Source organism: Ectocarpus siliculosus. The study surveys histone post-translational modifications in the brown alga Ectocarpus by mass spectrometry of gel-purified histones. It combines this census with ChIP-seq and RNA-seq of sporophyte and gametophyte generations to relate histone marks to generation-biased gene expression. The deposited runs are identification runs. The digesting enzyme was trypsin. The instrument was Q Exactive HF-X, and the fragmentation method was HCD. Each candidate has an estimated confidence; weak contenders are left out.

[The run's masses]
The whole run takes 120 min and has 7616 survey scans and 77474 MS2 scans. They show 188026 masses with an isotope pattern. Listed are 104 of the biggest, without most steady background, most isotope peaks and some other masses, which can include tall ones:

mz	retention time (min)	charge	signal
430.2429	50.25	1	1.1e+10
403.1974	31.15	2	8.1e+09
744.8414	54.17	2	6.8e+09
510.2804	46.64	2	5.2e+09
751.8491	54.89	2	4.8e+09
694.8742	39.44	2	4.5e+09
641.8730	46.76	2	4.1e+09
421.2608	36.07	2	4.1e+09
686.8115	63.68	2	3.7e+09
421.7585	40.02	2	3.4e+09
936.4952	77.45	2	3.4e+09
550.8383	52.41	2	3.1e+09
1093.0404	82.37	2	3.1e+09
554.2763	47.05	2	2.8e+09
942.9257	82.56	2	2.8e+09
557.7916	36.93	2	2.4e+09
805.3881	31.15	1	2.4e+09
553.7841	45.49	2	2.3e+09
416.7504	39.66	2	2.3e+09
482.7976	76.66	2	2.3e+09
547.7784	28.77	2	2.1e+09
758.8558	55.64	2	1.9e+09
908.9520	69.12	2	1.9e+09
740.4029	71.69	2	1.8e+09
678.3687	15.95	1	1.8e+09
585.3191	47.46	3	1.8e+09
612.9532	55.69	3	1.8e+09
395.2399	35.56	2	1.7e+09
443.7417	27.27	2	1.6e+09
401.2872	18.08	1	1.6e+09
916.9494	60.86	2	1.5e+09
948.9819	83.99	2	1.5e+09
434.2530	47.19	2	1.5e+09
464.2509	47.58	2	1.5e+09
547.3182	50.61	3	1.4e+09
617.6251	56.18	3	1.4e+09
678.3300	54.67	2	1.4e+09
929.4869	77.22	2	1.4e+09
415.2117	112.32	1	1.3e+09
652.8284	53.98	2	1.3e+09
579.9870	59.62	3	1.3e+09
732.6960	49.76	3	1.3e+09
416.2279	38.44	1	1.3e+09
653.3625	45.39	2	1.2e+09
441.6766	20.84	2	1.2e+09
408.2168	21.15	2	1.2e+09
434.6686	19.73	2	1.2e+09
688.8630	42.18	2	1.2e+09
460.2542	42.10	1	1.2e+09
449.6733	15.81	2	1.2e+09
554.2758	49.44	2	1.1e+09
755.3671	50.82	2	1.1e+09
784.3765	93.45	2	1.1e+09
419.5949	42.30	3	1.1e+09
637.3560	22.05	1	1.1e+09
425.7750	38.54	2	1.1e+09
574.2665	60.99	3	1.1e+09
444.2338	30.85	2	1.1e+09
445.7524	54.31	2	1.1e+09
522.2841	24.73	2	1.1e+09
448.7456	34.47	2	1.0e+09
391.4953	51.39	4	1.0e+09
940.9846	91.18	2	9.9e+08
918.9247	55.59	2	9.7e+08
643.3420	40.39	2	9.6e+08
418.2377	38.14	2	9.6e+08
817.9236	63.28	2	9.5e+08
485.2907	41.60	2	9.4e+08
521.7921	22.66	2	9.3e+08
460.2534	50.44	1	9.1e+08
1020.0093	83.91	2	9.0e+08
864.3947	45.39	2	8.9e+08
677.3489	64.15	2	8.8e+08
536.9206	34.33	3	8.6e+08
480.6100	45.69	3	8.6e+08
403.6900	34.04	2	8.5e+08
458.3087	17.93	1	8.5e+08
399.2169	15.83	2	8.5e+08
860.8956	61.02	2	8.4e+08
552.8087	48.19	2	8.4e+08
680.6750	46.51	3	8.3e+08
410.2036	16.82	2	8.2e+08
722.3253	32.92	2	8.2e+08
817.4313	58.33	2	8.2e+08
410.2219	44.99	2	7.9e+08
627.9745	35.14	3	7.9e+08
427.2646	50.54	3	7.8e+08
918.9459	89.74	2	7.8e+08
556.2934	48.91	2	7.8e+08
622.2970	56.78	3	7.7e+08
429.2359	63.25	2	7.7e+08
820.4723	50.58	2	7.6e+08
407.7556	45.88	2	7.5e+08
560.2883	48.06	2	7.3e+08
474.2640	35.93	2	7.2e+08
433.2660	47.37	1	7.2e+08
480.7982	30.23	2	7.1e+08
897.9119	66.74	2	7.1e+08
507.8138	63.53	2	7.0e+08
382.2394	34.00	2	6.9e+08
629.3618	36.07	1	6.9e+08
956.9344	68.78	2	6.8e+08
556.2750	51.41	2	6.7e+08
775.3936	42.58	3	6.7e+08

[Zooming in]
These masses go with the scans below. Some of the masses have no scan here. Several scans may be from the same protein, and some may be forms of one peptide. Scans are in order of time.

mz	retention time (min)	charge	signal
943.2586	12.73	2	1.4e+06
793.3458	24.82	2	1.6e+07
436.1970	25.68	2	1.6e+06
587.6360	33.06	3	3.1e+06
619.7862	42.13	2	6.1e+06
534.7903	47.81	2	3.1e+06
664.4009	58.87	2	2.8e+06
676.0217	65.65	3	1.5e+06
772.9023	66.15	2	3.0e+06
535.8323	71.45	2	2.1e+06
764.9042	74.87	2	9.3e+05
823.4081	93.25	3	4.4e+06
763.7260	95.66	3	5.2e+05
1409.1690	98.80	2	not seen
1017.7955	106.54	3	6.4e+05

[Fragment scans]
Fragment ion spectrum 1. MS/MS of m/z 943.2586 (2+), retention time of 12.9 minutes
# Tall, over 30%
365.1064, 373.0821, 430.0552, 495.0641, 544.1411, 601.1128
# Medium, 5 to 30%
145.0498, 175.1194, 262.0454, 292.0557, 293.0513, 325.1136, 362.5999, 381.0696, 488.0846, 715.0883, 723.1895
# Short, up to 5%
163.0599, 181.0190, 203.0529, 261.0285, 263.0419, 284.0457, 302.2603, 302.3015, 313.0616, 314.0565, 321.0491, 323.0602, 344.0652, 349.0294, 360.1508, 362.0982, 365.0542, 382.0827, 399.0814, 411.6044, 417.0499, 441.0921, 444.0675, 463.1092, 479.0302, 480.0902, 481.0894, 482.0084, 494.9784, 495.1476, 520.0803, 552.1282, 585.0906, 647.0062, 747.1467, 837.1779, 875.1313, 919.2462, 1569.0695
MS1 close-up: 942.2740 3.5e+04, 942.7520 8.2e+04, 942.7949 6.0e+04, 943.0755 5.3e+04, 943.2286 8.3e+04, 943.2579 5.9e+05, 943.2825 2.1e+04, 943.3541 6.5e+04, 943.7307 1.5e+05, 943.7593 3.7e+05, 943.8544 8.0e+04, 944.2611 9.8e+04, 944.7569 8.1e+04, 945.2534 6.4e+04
Top hit: no peptide assigned

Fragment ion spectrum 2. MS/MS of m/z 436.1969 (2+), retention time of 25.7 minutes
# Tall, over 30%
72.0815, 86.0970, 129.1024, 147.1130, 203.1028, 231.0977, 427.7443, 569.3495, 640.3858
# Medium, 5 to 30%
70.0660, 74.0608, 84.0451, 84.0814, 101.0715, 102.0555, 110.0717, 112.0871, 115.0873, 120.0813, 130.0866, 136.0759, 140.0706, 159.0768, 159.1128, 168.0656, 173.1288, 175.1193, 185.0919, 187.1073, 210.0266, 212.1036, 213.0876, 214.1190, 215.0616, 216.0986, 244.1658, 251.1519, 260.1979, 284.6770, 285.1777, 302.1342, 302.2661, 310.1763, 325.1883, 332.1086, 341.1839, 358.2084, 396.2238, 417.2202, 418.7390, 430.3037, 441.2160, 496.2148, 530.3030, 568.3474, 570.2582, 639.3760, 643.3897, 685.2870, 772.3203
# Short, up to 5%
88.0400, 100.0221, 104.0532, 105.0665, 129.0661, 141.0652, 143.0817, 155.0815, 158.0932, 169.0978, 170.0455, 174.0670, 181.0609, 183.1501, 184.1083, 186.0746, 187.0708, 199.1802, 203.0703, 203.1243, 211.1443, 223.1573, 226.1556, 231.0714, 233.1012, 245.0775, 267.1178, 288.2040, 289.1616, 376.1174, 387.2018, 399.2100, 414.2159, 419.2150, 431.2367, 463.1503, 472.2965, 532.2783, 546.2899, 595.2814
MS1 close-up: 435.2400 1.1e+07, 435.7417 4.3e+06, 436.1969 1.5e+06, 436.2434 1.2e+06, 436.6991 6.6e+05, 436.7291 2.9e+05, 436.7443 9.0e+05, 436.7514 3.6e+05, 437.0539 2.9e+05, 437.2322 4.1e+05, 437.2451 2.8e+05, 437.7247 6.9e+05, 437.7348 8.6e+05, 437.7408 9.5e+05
Top hit: VSDEMYK [secure]
Fragment matches:
72.0815  imm V
84.0451  imm E-H2O
84.0814  imm K-NH3
88.0400  imm D
102.0555  imm E
104.0532  imm M
129.1024  y(1)-H2O
130.0866  y(1)-NH3
136.0759  imm Y
147.1130  y(1)
159.1128  a(2)
169.0978  b(2)-H2O
187.1073  b(2)
302.1342  b(3)
310.1763  y(2)
441.2160  y(3)
570.2582  y(4)
685.2870  y(5)
772.3203  y(6)

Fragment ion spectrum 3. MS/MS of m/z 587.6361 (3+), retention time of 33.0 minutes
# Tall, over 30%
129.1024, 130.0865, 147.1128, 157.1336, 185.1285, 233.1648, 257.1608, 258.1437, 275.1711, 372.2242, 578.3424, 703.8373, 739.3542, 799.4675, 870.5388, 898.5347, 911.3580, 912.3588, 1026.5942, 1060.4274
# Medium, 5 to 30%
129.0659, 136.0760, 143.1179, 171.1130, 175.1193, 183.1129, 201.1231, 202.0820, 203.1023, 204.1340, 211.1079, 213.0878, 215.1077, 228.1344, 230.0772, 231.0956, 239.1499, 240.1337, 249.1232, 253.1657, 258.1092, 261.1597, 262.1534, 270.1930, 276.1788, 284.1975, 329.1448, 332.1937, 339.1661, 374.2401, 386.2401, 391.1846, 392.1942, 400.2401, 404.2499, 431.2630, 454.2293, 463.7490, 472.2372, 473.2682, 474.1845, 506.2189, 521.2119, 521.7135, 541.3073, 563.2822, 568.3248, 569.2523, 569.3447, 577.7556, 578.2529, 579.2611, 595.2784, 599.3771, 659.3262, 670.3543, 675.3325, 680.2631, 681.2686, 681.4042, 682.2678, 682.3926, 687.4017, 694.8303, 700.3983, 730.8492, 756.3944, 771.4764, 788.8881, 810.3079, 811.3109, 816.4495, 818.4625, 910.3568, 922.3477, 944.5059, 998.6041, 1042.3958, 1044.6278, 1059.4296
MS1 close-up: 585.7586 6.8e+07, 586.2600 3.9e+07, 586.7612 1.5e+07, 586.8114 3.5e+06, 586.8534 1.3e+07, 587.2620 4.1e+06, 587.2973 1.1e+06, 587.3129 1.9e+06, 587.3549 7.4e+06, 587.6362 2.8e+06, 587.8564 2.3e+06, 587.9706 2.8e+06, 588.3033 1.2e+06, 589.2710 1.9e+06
Top hit: AIVAGSEDEAHLHVGQK [secure]
Fragment matches:
129.1024  y(1)-H2O
130.0865  y(1)-NH3
147.1128  y(1)
157.1336  a(2)
185.1285  b(2)
228.1344  internal VAG
257.1608  y(2)-H2O
258.1437  y(2)-NH3
275.1711  y(2)
284.1975  b(3)
332.1937  y(3)
431.2630  y(4)
568.3248  y(5)
675.3325  y(12)++
681.4042  y(6)
694.8303  y(13)-H2O++
703.8373  y(13)++
730.8492  y(14)-NH3++
739.3542  y(14)++
788.8881  y(15)++
818.4625  y(7)

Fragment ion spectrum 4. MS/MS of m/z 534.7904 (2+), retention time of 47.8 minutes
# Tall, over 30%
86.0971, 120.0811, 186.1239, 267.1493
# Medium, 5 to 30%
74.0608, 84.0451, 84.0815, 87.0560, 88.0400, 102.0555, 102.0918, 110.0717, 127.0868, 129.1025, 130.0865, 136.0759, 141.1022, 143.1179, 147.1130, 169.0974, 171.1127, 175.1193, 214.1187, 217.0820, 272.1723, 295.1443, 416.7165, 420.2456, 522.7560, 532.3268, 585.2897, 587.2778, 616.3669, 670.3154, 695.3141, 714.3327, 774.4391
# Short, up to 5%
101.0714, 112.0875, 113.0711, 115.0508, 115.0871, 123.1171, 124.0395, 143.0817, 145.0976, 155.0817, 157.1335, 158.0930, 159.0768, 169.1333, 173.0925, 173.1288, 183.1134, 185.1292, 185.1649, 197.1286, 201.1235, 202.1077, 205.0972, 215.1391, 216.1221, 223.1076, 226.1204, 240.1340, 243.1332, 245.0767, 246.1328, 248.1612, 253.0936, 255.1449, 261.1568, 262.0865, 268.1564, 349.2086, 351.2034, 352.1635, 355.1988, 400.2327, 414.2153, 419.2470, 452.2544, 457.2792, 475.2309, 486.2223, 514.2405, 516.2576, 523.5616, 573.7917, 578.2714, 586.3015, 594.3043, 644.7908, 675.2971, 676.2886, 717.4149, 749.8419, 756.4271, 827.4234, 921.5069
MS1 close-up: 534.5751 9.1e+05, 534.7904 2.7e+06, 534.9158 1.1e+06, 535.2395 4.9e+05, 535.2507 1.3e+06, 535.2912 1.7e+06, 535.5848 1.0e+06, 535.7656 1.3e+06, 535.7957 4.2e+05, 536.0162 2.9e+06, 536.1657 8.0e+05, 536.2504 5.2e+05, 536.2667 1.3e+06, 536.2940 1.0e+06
Top hit: FFGTPVATTK [secure]
Fragment matches:
74.0608  imm T
84.0815  imm K-NH3
120.0811  imm F
129.1025  y(1)-H2O
130.0865  y(1)-NH3
147.1130  y(1)
248.1612  y(2)
267.1493  a(2)
295.1443  b(2)
349.2086  y(3)
352.1635  b(3)
355.1988  internal GTPV
420.2456  y(4)
452.2544  y(9)-H2O++
616.3669  y(6)
717.4149  y(7)
756.4271  y(8)-H2O
774.4391  y(8)
921.5069  y(9)

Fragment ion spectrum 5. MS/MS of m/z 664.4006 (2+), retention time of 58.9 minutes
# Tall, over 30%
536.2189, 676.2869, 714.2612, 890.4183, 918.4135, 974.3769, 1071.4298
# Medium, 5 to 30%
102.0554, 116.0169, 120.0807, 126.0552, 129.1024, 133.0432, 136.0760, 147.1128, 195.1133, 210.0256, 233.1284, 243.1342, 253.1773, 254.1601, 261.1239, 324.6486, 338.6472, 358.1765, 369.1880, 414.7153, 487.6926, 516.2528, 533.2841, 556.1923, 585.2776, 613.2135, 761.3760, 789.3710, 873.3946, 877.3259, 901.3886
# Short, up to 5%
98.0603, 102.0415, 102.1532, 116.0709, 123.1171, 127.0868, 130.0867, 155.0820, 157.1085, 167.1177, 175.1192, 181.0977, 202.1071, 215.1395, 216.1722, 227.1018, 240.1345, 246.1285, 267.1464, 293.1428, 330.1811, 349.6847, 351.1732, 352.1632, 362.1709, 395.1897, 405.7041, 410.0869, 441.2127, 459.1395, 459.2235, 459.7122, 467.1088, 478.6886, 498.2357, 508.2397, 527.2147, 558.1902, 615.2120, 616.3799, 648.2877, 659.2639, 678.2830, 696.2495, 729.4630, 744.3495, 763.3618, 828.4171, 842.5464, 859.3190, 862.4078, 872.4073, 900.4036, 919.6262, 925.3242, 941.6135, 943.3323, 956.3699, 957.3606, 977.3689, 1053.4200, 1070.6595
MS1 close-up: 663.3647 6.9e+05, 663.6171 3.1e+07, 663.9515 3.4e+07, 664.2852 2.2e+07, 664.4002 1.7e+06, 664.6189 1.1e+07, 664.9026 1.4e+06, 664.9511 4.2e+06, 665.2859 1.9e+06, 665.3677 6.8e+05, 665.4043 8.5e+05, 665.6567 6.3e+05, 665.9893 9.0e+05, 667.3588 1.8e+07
Top hit: EKEVLLQSLIR [favoured]; KEEVLLQSLIR [outside chance]
The order of two neighbouring residues is in doubt.
Fragment matches (top candidate):
102.0554  a(1)
157.1085  y(1)-H2O
175.1192  y(1)
240.1345  b(2)-H2O
616.3799  y(5)
729.4630  y(6)
842.5464  y(7)
941.6135  y(8)
1070.6595  y(9)

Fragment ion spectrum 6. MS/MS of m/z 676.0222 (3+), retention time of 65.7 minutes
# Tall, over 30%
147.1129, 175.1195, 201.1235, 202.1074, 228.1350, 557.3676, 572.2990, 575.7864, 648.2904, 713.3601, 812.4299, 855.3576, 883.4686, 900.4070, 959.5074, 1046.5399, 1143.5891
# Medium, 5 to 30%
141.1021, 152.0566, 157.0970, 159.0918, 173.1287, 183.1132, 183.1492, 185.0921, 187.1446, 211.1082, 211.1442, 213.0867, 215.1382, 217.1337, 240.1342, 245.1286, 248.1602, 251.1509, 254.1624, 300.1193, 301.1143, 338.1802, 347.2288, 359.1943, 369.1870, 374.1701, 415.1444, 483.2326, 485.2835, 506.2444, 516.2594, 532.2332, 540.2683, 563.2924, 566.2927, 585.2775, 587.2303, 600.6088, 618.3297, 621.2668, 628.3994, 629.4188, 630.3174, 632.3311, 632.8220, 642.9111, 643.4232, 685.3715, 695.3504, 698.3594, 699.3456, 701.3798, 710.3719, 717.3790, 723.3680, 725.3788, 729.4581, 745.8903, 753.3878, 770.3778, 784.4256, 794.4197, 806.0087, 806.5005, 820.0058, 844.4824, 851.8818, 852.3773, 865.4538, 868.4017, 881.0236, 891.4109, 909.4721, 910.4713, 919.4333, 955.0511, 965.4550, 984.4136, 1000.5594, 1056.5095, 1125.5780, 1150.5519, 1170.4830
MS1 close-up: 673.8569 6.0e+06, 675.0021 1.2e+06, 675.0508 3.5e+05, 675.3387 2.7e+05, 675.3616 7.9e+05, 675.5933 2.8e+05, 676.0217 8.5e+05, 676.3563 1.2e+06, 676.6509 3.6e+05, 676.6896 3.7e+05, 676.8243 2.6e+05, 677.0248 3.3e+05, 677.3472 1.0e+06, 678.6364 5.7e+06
Top hit: LHSIDFVAPSDDTAPLTVK [secure]
Fragment matches:
147.1129  y(1)
217.1337  b(4)-H2O++
251.1509  b(2)
300.1193  internal PSD
338.1802  b(3)
347.2288  y(3)
415.1444  internal PSDD
557.3676  y(5)
563.2924  y(11)-H2O++
566.2927  b(5)
572.2990  y(11)++
587.2303  internal PSDDTA
628.3994  y(6)
685.3715  a(6)
695.3504  b(6)-H2O
713.3601  b(6)
729.4581  y(7)
794.4197  b(7)-H2O
812.4299  b(7)
844.4824  y(8)
865.4538  b(8)-H2O
883.4686  b(8)
959.5074  y(9)
1046.5399  y(10)
1125.5780  y(11)-H2O
1143.5891  y(11)

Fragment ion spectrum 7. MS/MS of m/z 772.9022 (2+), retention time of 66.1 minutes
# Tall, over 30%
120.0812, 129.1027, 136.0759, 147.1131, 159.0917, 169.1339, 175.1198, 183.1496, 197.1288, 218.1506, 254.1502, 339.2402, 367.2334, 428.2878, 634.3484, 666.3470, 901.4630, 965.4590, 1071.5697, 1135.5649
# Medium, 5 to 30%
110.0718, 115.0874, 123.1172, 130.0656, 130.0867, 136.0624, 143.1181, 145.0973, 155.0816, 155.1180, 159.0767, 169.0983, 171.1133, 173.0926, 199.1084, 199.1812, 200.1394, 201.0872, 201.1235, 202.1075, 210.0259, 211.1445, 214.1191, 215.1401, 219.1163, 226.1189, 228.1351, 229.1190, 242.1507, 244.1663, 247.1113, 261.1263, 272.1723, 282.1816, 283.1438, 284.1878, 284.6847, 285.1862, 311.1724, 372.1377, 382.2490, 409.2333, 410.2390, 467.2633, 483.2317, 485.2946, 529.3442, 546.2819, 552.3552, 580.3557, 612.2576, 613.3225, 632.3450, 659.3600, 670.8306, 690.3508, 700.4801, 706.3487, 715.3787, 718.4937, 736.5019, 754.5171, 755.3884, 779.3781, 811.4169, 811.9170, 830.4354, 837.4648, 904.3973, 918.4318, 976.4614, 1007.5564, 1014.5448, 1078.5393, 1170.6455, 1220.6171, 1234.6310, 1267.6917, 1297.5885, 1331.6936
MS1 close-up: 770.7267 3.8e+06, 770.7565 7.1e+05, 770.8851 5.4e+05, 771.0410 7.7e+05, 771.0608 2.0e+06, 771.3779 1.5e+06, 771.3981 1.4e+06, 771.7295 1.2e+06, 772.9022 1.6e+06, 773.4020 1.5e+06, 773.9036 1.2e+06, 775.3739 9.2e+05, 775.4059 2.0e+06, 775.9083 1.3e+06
Top hit: GGVPVGIWM(ox)GM(ox)PIAK [secure]
Fragment matches:
129.1027  y(1)-H2O
130.0867  y(1)-NH3
147.1131  y(1)
159.0917  imm W
200.1394  y(2)-H2O
201.1235  y(2)-NH3
214.1191  b(3)
218.1506  y(2)
254.1502  internal GVP
282.1816  internal PIA
311.1724  b(4)
367.2334  internal PVGI
410.2390  b(5)
428.2878  y(4)
467.2633  b(6)
483.2317  y(8)++
632.3450  y(6)
634.3484  y(12)-CH4SO++
666.3470  y(12)++
715.3787  y(7)-CH4SO
779.3781  y(7)
901.4630  y(8)-CH4SO
965.4590  y(8)
1014.5448  y(9)-CH4SO
1071.5697  y(10)-CH4SO
1078.5393  y(9)
1135.5649  y(10)
1234.6310  y(11)
1267.6917  y(12)-CH4SO
1331.6936  y(12)

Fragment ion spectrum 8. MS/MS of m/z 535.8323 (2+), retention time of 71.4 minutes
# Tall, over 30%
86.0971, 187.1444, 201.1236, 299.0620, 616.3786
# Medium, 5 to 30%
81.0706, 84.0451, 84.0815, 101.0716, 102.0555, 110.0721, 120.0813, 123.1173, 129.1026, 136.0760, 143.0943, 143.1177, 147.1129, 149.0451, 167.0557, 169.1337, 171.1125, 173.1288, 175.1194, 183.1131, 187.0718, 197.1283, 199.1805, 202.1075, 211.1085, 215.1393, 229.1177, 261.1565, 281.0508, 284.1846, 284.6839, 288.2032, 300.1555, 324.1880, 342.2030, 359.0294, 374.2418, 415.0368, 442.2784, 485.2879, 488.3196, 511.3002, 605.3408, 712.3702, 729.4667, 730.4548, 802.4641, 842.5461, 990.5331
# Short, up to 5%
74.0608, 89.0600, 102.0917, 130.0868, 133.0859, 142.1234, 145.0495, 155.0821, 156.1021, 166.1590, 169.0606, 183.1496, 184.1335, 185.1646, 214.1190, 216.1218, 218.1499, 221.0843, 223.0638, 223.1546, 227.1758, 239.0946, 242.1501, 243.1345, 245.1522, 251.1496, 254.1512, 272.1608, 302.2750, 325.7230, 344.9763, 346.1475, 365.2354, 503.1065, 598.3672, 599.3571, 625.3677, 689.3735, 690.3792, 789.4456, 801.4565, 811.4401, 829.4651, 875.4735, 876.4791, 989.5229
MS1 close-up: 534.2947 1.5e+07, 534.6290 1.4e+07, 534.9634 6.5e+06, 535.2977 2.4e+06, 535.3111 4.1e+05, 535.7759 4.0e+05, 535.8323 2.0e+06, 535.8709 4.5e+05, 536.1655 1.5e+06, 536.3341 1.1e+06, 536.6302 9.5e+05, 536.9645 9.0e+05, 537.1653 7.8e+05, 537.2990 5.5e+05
Top hit: EVLLQSLIR [secure]
Fragment matches:
84.0451  imm E-H2O
86.0971  imm L/I
101.0716  imm Q
102.0555  a(1)
175.1194  y(1)
201.1236  a(2)
211.1085  b(2)-H2O
229.1177  b(2)
288.2032  y(2)
342.2030  b(3)
365.2354  y(6)++
488.3196  y(4)
598.3672  y(5)-H2O
599.3571  y(5)-NH3
616.3786  y(5)
729.4667  y(6)
842.5461  y(7)

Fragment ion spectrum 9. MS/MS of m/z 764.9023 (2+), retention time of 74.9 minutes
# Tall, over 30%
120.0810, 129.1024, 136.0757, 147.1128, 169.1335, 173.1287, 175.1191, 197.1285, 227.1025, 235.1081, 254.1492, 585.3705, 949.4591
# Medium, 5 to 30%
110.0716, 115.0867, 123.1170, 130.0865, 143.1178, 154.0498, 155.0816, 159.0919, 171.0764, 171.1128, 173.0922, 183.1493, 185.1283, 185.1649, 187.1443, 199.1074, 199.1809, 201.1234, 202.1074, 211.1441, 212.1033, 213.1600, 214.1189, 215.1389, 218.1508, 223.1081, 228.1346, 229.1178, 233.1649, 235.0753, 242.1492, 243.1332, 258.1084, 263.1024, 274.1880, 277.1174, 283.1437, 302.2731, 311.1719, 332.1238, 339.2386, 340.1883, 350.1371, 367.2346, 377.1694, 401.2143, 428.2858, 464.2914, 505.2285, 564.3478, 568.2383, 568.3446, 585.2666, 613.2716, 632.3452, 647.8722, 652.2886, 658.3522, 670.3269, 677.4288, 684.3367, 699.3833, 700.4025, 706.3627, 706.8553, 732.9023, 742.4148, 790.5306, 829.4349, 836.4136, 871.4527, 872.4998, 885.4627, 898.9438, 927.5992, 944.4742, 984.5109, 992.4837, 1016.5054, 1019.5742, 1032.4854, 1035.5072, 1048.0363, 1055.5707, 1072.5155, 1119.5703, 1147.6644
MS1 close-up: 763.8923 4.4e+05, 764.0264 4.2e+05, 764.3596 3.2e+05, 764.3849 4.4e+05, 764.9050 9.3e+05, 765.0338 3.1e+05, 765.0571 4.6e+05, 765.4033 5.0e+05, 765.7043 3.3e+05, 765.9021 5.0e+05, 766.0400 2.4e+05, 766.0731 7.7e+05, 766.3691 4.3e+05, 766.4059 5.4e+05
Compared with scan 7, this peptide measures about 16.00 Da lighter. Shared peaks include that scan's b(3), b(4), y(1), y(2), y(4) and y(6). Moved by the same mass, divided by the ion's charge: scan 7's y(8) to 949.4591, y(10) to 1119.5703, y(12)++ to 658.3522.
Top hit: GGVPVGIWMGM(ox)PIAK [secure]
Fragment matches:
129.1024  y(1)-H2O
130.0865  y(1)-NH3
147.1128  y(1)
159.0919  imm W
201.1234  y(2)-NH3
214.1189  b(3)
218.1508  y(2)
311.1719  b(4)
428.2858  y(4)
568.3446  y(6)-CH4SO
632.3452  y(6)
658.3522  y(12)++
699.3833  y(7)-CH4SO
732.9023  precursor-CH4SO++
885.4627  y(8)-CH4SO
949.4591  y(8)
1055.5707  y(10)-CH4SO
1119.5703  y(10)

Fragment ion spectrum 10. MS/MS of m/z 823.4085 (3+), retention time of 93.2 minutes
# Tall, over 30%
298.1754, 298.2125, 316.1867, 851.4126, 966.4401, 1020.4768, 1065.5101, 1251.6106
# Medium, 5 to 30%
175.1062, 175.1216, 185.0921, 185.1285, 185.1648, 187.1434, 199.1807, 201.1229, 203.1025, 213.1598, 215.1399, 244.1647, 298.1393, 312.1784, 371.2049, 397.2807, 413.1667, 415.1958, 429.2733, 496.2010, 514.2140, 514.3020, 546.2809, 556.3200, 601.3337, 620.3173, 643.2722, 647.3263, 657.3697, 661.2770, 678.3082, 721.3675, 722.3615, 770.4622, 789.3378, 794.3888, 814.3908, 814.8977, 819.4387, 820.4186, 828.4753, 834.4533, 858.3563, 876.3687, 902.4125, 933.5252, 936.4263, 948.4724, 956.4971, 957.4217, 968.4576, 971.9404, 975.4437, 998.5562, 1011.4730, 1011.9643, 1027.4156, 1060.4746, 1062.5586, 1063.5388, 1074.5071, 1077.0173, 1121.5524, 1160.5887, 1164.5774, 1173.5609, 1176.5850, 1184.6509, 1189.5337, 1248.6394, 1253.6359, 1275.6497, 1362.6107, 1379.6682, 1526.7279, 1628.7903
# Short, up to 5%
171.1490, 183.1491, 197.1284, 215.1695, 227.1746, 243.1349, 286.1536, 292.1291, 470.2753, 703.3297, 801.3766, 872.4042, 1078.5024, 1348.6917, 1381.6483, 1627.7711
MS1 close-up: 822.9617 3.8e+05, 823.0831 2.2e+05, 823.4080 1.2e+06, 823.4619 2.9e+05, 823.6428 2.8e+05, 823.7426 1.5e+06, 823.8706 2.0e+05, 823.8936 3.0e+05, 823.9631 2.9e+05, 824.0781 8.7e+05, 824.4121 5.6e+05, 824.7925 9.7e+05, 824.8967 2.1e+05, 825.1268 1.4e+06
Top hit: TTILPAEDTFQSVVDGFTSFHR [secure]
Fragment matches:
175.1062  a(2)
175.1216  y(1)
185.0921  b(2)-H2O
187.1434  internal TI-CO
197.1284  internal TI-H2O
199.1807  internal IL-CO
203.1025  b(2)
215.1399  internal TI
227.1746  internal IL
298.1393  internal PAE
298.1754  b(3)-H2O
312.1784  y(2)
316.1867  b(3)
413.1667  internal PAED
429.2733  b(4)
514.2140  internal PAEDT
546.2809  y(4)
647.3263  y(5)
794.3888  y(6)
814.3908  y(14)++
814.8977  y(14)++ 13C
851.4126  y(7)
936.4263  y(16)++
966.4401  y(8)
971.9404  y(17)++
1011.4730  y(18)-H2O++
1011.9643  y(18)-NH3++
1020.4768  y(18)++
1065.5101  y(9)
1077.0173  y(19)++
1164.5774  y(10)
1251.6106  y(11)
1379.6682  y(12)
1526.7279  y(13)
1627.7711  y(14)
Probable co-eluting peptide: AIIVWEVLTGQM(ox)LR [z=2] - b(2) 185.1285, b(3) 298.2125, b(4) 397.2807, y(5) 620.3173, y(6) 721.3675, y(7) 834.4533, y(9) 1062.5586, y(10) 1248.6394

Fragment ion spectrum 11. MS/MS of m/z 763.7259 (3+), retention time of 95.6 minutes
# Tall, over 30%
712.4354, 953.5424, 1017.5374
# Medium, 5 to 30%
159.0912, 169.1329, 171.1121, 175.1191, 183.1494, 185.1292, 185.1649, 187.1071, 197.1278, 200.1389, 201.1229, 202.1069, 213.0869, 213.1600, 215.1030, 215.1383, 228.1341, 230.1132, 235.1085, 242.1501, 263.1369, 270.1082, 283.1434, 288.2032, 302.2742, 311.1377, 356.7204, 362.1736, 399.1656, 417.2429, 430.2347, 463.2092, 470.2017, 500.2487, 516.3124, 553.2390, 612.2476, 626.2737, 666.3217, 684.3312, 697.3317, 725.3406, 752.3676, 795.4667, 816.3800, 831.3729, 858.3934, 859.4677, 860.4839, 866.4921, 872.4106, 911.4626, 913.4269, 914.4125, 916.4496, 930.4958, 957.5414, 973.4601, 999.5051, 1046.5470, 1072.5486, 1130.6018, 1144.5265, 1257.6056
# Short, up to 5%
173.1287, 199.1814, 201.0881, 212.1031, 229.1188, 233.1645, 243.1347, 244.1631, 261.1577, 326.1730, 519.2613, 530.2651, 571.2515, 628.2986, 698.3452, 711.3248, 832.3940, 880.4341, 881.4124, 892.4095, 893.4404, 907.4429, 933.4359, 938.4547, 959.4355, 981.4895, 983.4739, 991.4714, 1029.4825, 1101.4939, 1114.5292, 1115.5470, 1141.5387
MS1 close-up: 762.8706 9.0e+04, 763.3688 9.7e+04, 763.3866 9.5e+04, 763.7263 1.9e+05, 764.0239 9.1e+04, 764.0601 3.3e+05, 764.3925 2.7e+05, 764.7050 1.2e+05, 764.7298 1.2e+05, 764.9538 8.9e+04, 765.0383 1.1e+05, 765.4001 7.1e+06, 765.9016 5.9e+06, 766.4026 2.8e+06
Top hit: GGLPDWATLM(ox)TISAM(ox)PVVELR [secure]
Fragment matches:
159.0912  imm W
175.1191  y(1)
200.1389  a(3)
228.1341  b(3)
288.2032  y(2)
326.1730  internal LPD
356.7204  y(6)++
362.1736  internal TLM(ox)
399.1656  internal PDW
417.2429  y(3)
430.2347  y(7)++
470.2017  internal PDWA
516.3124  y(4)
571.2515  internal PDWAT
684.3312  internal PDWATL
697.3317  b(7)
712.4354  y(6)
795.4667  y(7)-CH4SO
859.4677  y(7)
893.4404  b(9)-H2O
911.4626  b(9)
930.4958  y(8)
953.5424  y(9)-CH4SO
1017.5374  y(9)
1130.6018  y(10)
1141.5387  b(11)-H2O

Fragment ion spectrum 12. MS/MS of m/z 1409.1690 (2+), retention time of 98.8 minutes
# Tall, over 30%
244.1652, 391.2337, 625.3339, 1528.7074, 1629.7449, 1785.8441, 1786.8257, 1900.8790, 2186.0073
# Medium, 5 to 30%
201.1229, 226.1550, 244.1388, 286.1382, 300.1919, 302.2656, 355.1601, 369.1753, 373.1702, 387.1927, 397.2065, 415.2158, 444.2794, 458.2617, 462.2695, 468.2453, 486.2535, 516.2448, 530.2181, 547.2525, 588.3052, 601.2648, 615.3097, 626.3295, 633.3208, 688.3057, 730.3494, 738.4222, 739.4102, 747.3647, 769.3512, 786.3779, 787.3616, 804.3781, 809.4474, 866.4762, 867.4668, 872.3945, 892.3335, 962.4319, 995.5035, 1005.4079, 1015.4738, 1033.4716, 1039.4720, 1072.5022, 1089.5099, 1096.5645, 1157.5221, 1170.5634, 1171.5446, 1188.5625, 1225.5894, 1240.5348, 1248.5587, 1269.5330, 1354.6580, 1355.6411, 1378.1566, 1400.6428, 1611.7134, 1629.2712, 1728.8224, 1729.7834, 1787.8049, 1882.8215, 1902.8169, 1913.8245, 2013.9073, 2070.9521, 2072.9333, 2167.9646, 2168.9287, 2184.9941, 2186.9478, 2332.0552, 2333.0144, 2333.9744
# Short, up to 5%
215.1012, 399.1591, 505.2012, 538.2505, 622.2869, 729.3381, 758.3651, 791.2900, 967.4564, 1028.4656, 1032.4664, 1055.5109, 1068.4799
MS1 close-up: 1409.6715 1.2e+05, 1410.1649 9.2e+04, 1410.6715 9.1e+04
Top hit: SIVDAFNGLDGVTC(pam)EETEGALYAFPK [favoured]
Fragment matches:
201.1229  b(2)
215.1012  internal VD
226.1550  y(2)-H2O
244.1652  y(2)
286.1382  internal VDA
300.1919  b(3)
373.1702  internal DGVT
391.2337  y(3)
397.2065  b(4)-H2O
415.2158  b(4)
458.2617  a(5)
462.2695  y(4)
468.2453  b(5)-H2O
486.2535  b(5)
615.3097  b(6)-H2O
625.3339  y(5)
633.3208  b(6)
730.3494  b(7)-NH3
738.4222  y(6)
747.3647  b(7)
786.3779  b(8)-H2O
787.3616  b(8)-NH3
804.3781  b(8)
809.4474  y(7)
866.4762  y(8)
995.5035  y(9)
1015.4738  b(10)-NH3
1072.5022  b(11)-NH3
1089.5099  b(11)
1096.5645  y(10)
1157.5221  y(21)-H2O++
1170.5634  b(12)-H2O
1171.5446  b(12)-NH3
1225.5894  y(11)
1354.6580  y(12)
1400.6428  precursor-NH3++
1528.7074  y(13)
1611.7134  y(14)-H2O
1629.7449  y(14)
1728.8224  y(15)
1785.8441  y(16)
1882.8215  y(17)-H2O
1900.8790  y(17)
2013.9073  y(18)
2070.9521  y(19)
2167.9646  y(20)-NH3
2184.9941  y(20)
2186.0073  y(20) 13C
2332.0552  y(21)

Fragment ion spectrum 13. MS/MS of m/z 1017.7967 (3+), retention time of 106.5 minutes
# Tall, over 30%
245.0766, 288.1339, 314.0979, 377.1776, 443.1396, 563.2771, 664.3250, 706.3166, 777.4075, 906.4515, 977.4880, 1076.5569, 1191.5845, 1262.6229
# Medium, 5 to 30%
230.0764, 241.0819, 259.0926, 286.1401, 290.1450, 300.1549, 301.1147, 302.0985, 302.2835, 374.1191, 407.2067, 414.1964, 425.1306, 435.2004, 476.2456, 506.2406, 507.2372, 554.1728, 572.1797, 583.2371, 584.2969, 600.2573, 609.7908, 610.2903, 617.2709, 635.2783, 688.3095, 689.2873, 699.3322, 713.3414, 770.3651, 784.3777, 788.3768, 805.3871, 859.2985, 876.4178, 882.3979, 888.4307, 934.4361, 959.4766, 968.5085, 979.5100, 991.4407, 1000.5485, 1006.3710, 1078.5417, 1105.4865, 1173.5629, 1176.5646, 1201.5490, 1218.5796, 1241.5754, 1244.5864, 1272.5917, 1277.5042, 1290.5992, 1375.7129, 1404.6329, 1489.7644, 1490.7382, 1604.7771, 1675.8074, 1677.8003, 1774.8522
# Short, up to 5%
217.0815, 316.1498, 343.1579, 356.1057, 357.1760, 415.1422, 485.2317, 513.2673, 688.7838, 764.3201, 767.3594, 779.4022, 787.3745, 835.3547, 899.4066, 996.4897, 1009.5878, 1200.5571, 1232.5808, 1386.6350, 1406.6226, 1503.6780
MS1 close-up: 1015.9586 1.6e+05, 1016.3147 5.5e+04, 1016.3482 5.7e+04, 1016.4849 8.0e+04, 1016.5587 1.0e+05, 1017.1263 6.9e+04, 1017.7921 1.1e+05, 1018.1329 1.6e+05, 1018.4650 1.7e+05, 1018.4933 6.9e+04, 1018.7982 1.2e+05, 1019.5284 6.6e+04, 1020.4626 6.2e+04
Top hit: no peptide assigned

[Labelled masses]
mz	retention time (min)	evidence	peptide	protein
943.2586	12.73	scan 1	no label	-
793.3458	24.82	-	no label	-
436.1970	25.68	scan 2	VSDEMYK	OsNAAT1
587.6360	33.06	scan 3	AIVAGSEDEAHLHVGQK	Small multi-drug export protein (D8LLW4)
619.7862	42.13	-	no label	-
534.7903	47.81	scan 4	FFGTPVATTK	PITH domain-containing protein (D8LNE4)
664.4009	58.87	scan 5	EKEVLLQSLIR (uncertain)	OsNAAT1, if the peptide is right
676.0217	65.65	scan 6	LHSIDFVAPSDDTAPLTVK	PITH domain-containing protein (D8LNE4)
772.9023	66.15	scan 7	GGVPVGIWM(ox)GM(ox)PIAK	Small multi-drug export protein (D8LLW4)
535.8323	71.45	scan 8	EVLLQSLIR	OsNAAT1
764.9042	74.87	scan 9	GGVPVGIWMGM(ox)PIAK	Small multi-drug export protein (D8LLW4)
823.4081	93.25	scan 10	TTILPAEDTFQSVVDGFTSFHR	OsNAAT1
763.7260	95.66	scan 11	GGLPDWATLM(ox)TISAM(ox)PVVELR	Small multi-drug export protein (D8LLW4)
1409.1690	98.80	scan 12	SIVDAFNGLDGVTC(pam)EETEGALYAFPK (uncertain)	OsNAAT1, if the peptide is right
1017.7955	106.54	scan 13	no label	-

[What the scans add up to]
- Scans 2, 8 and 10: 3 peptides of Nicotinanamine aminotransferase A (OsNAAT1, D7G750). These scans cover residues 316-322, 360-368 and 448-469 of its 490 residues. Scans 5 and 12 may belong here too.
- Scans 3, 7, 9 and 11: 3 peptides of Small multi-drug export protein (Esi_0038_0035, D8LLW4). These scans cover residues 140-156 and 164-199 of its 340 residues.
- Scans 4 and 6: 2 peptides of PITH domain-containing protein (Esi_0044_0092, D8LNE4). These scans cover residues 78-96 and 164-173 of its 184 residues.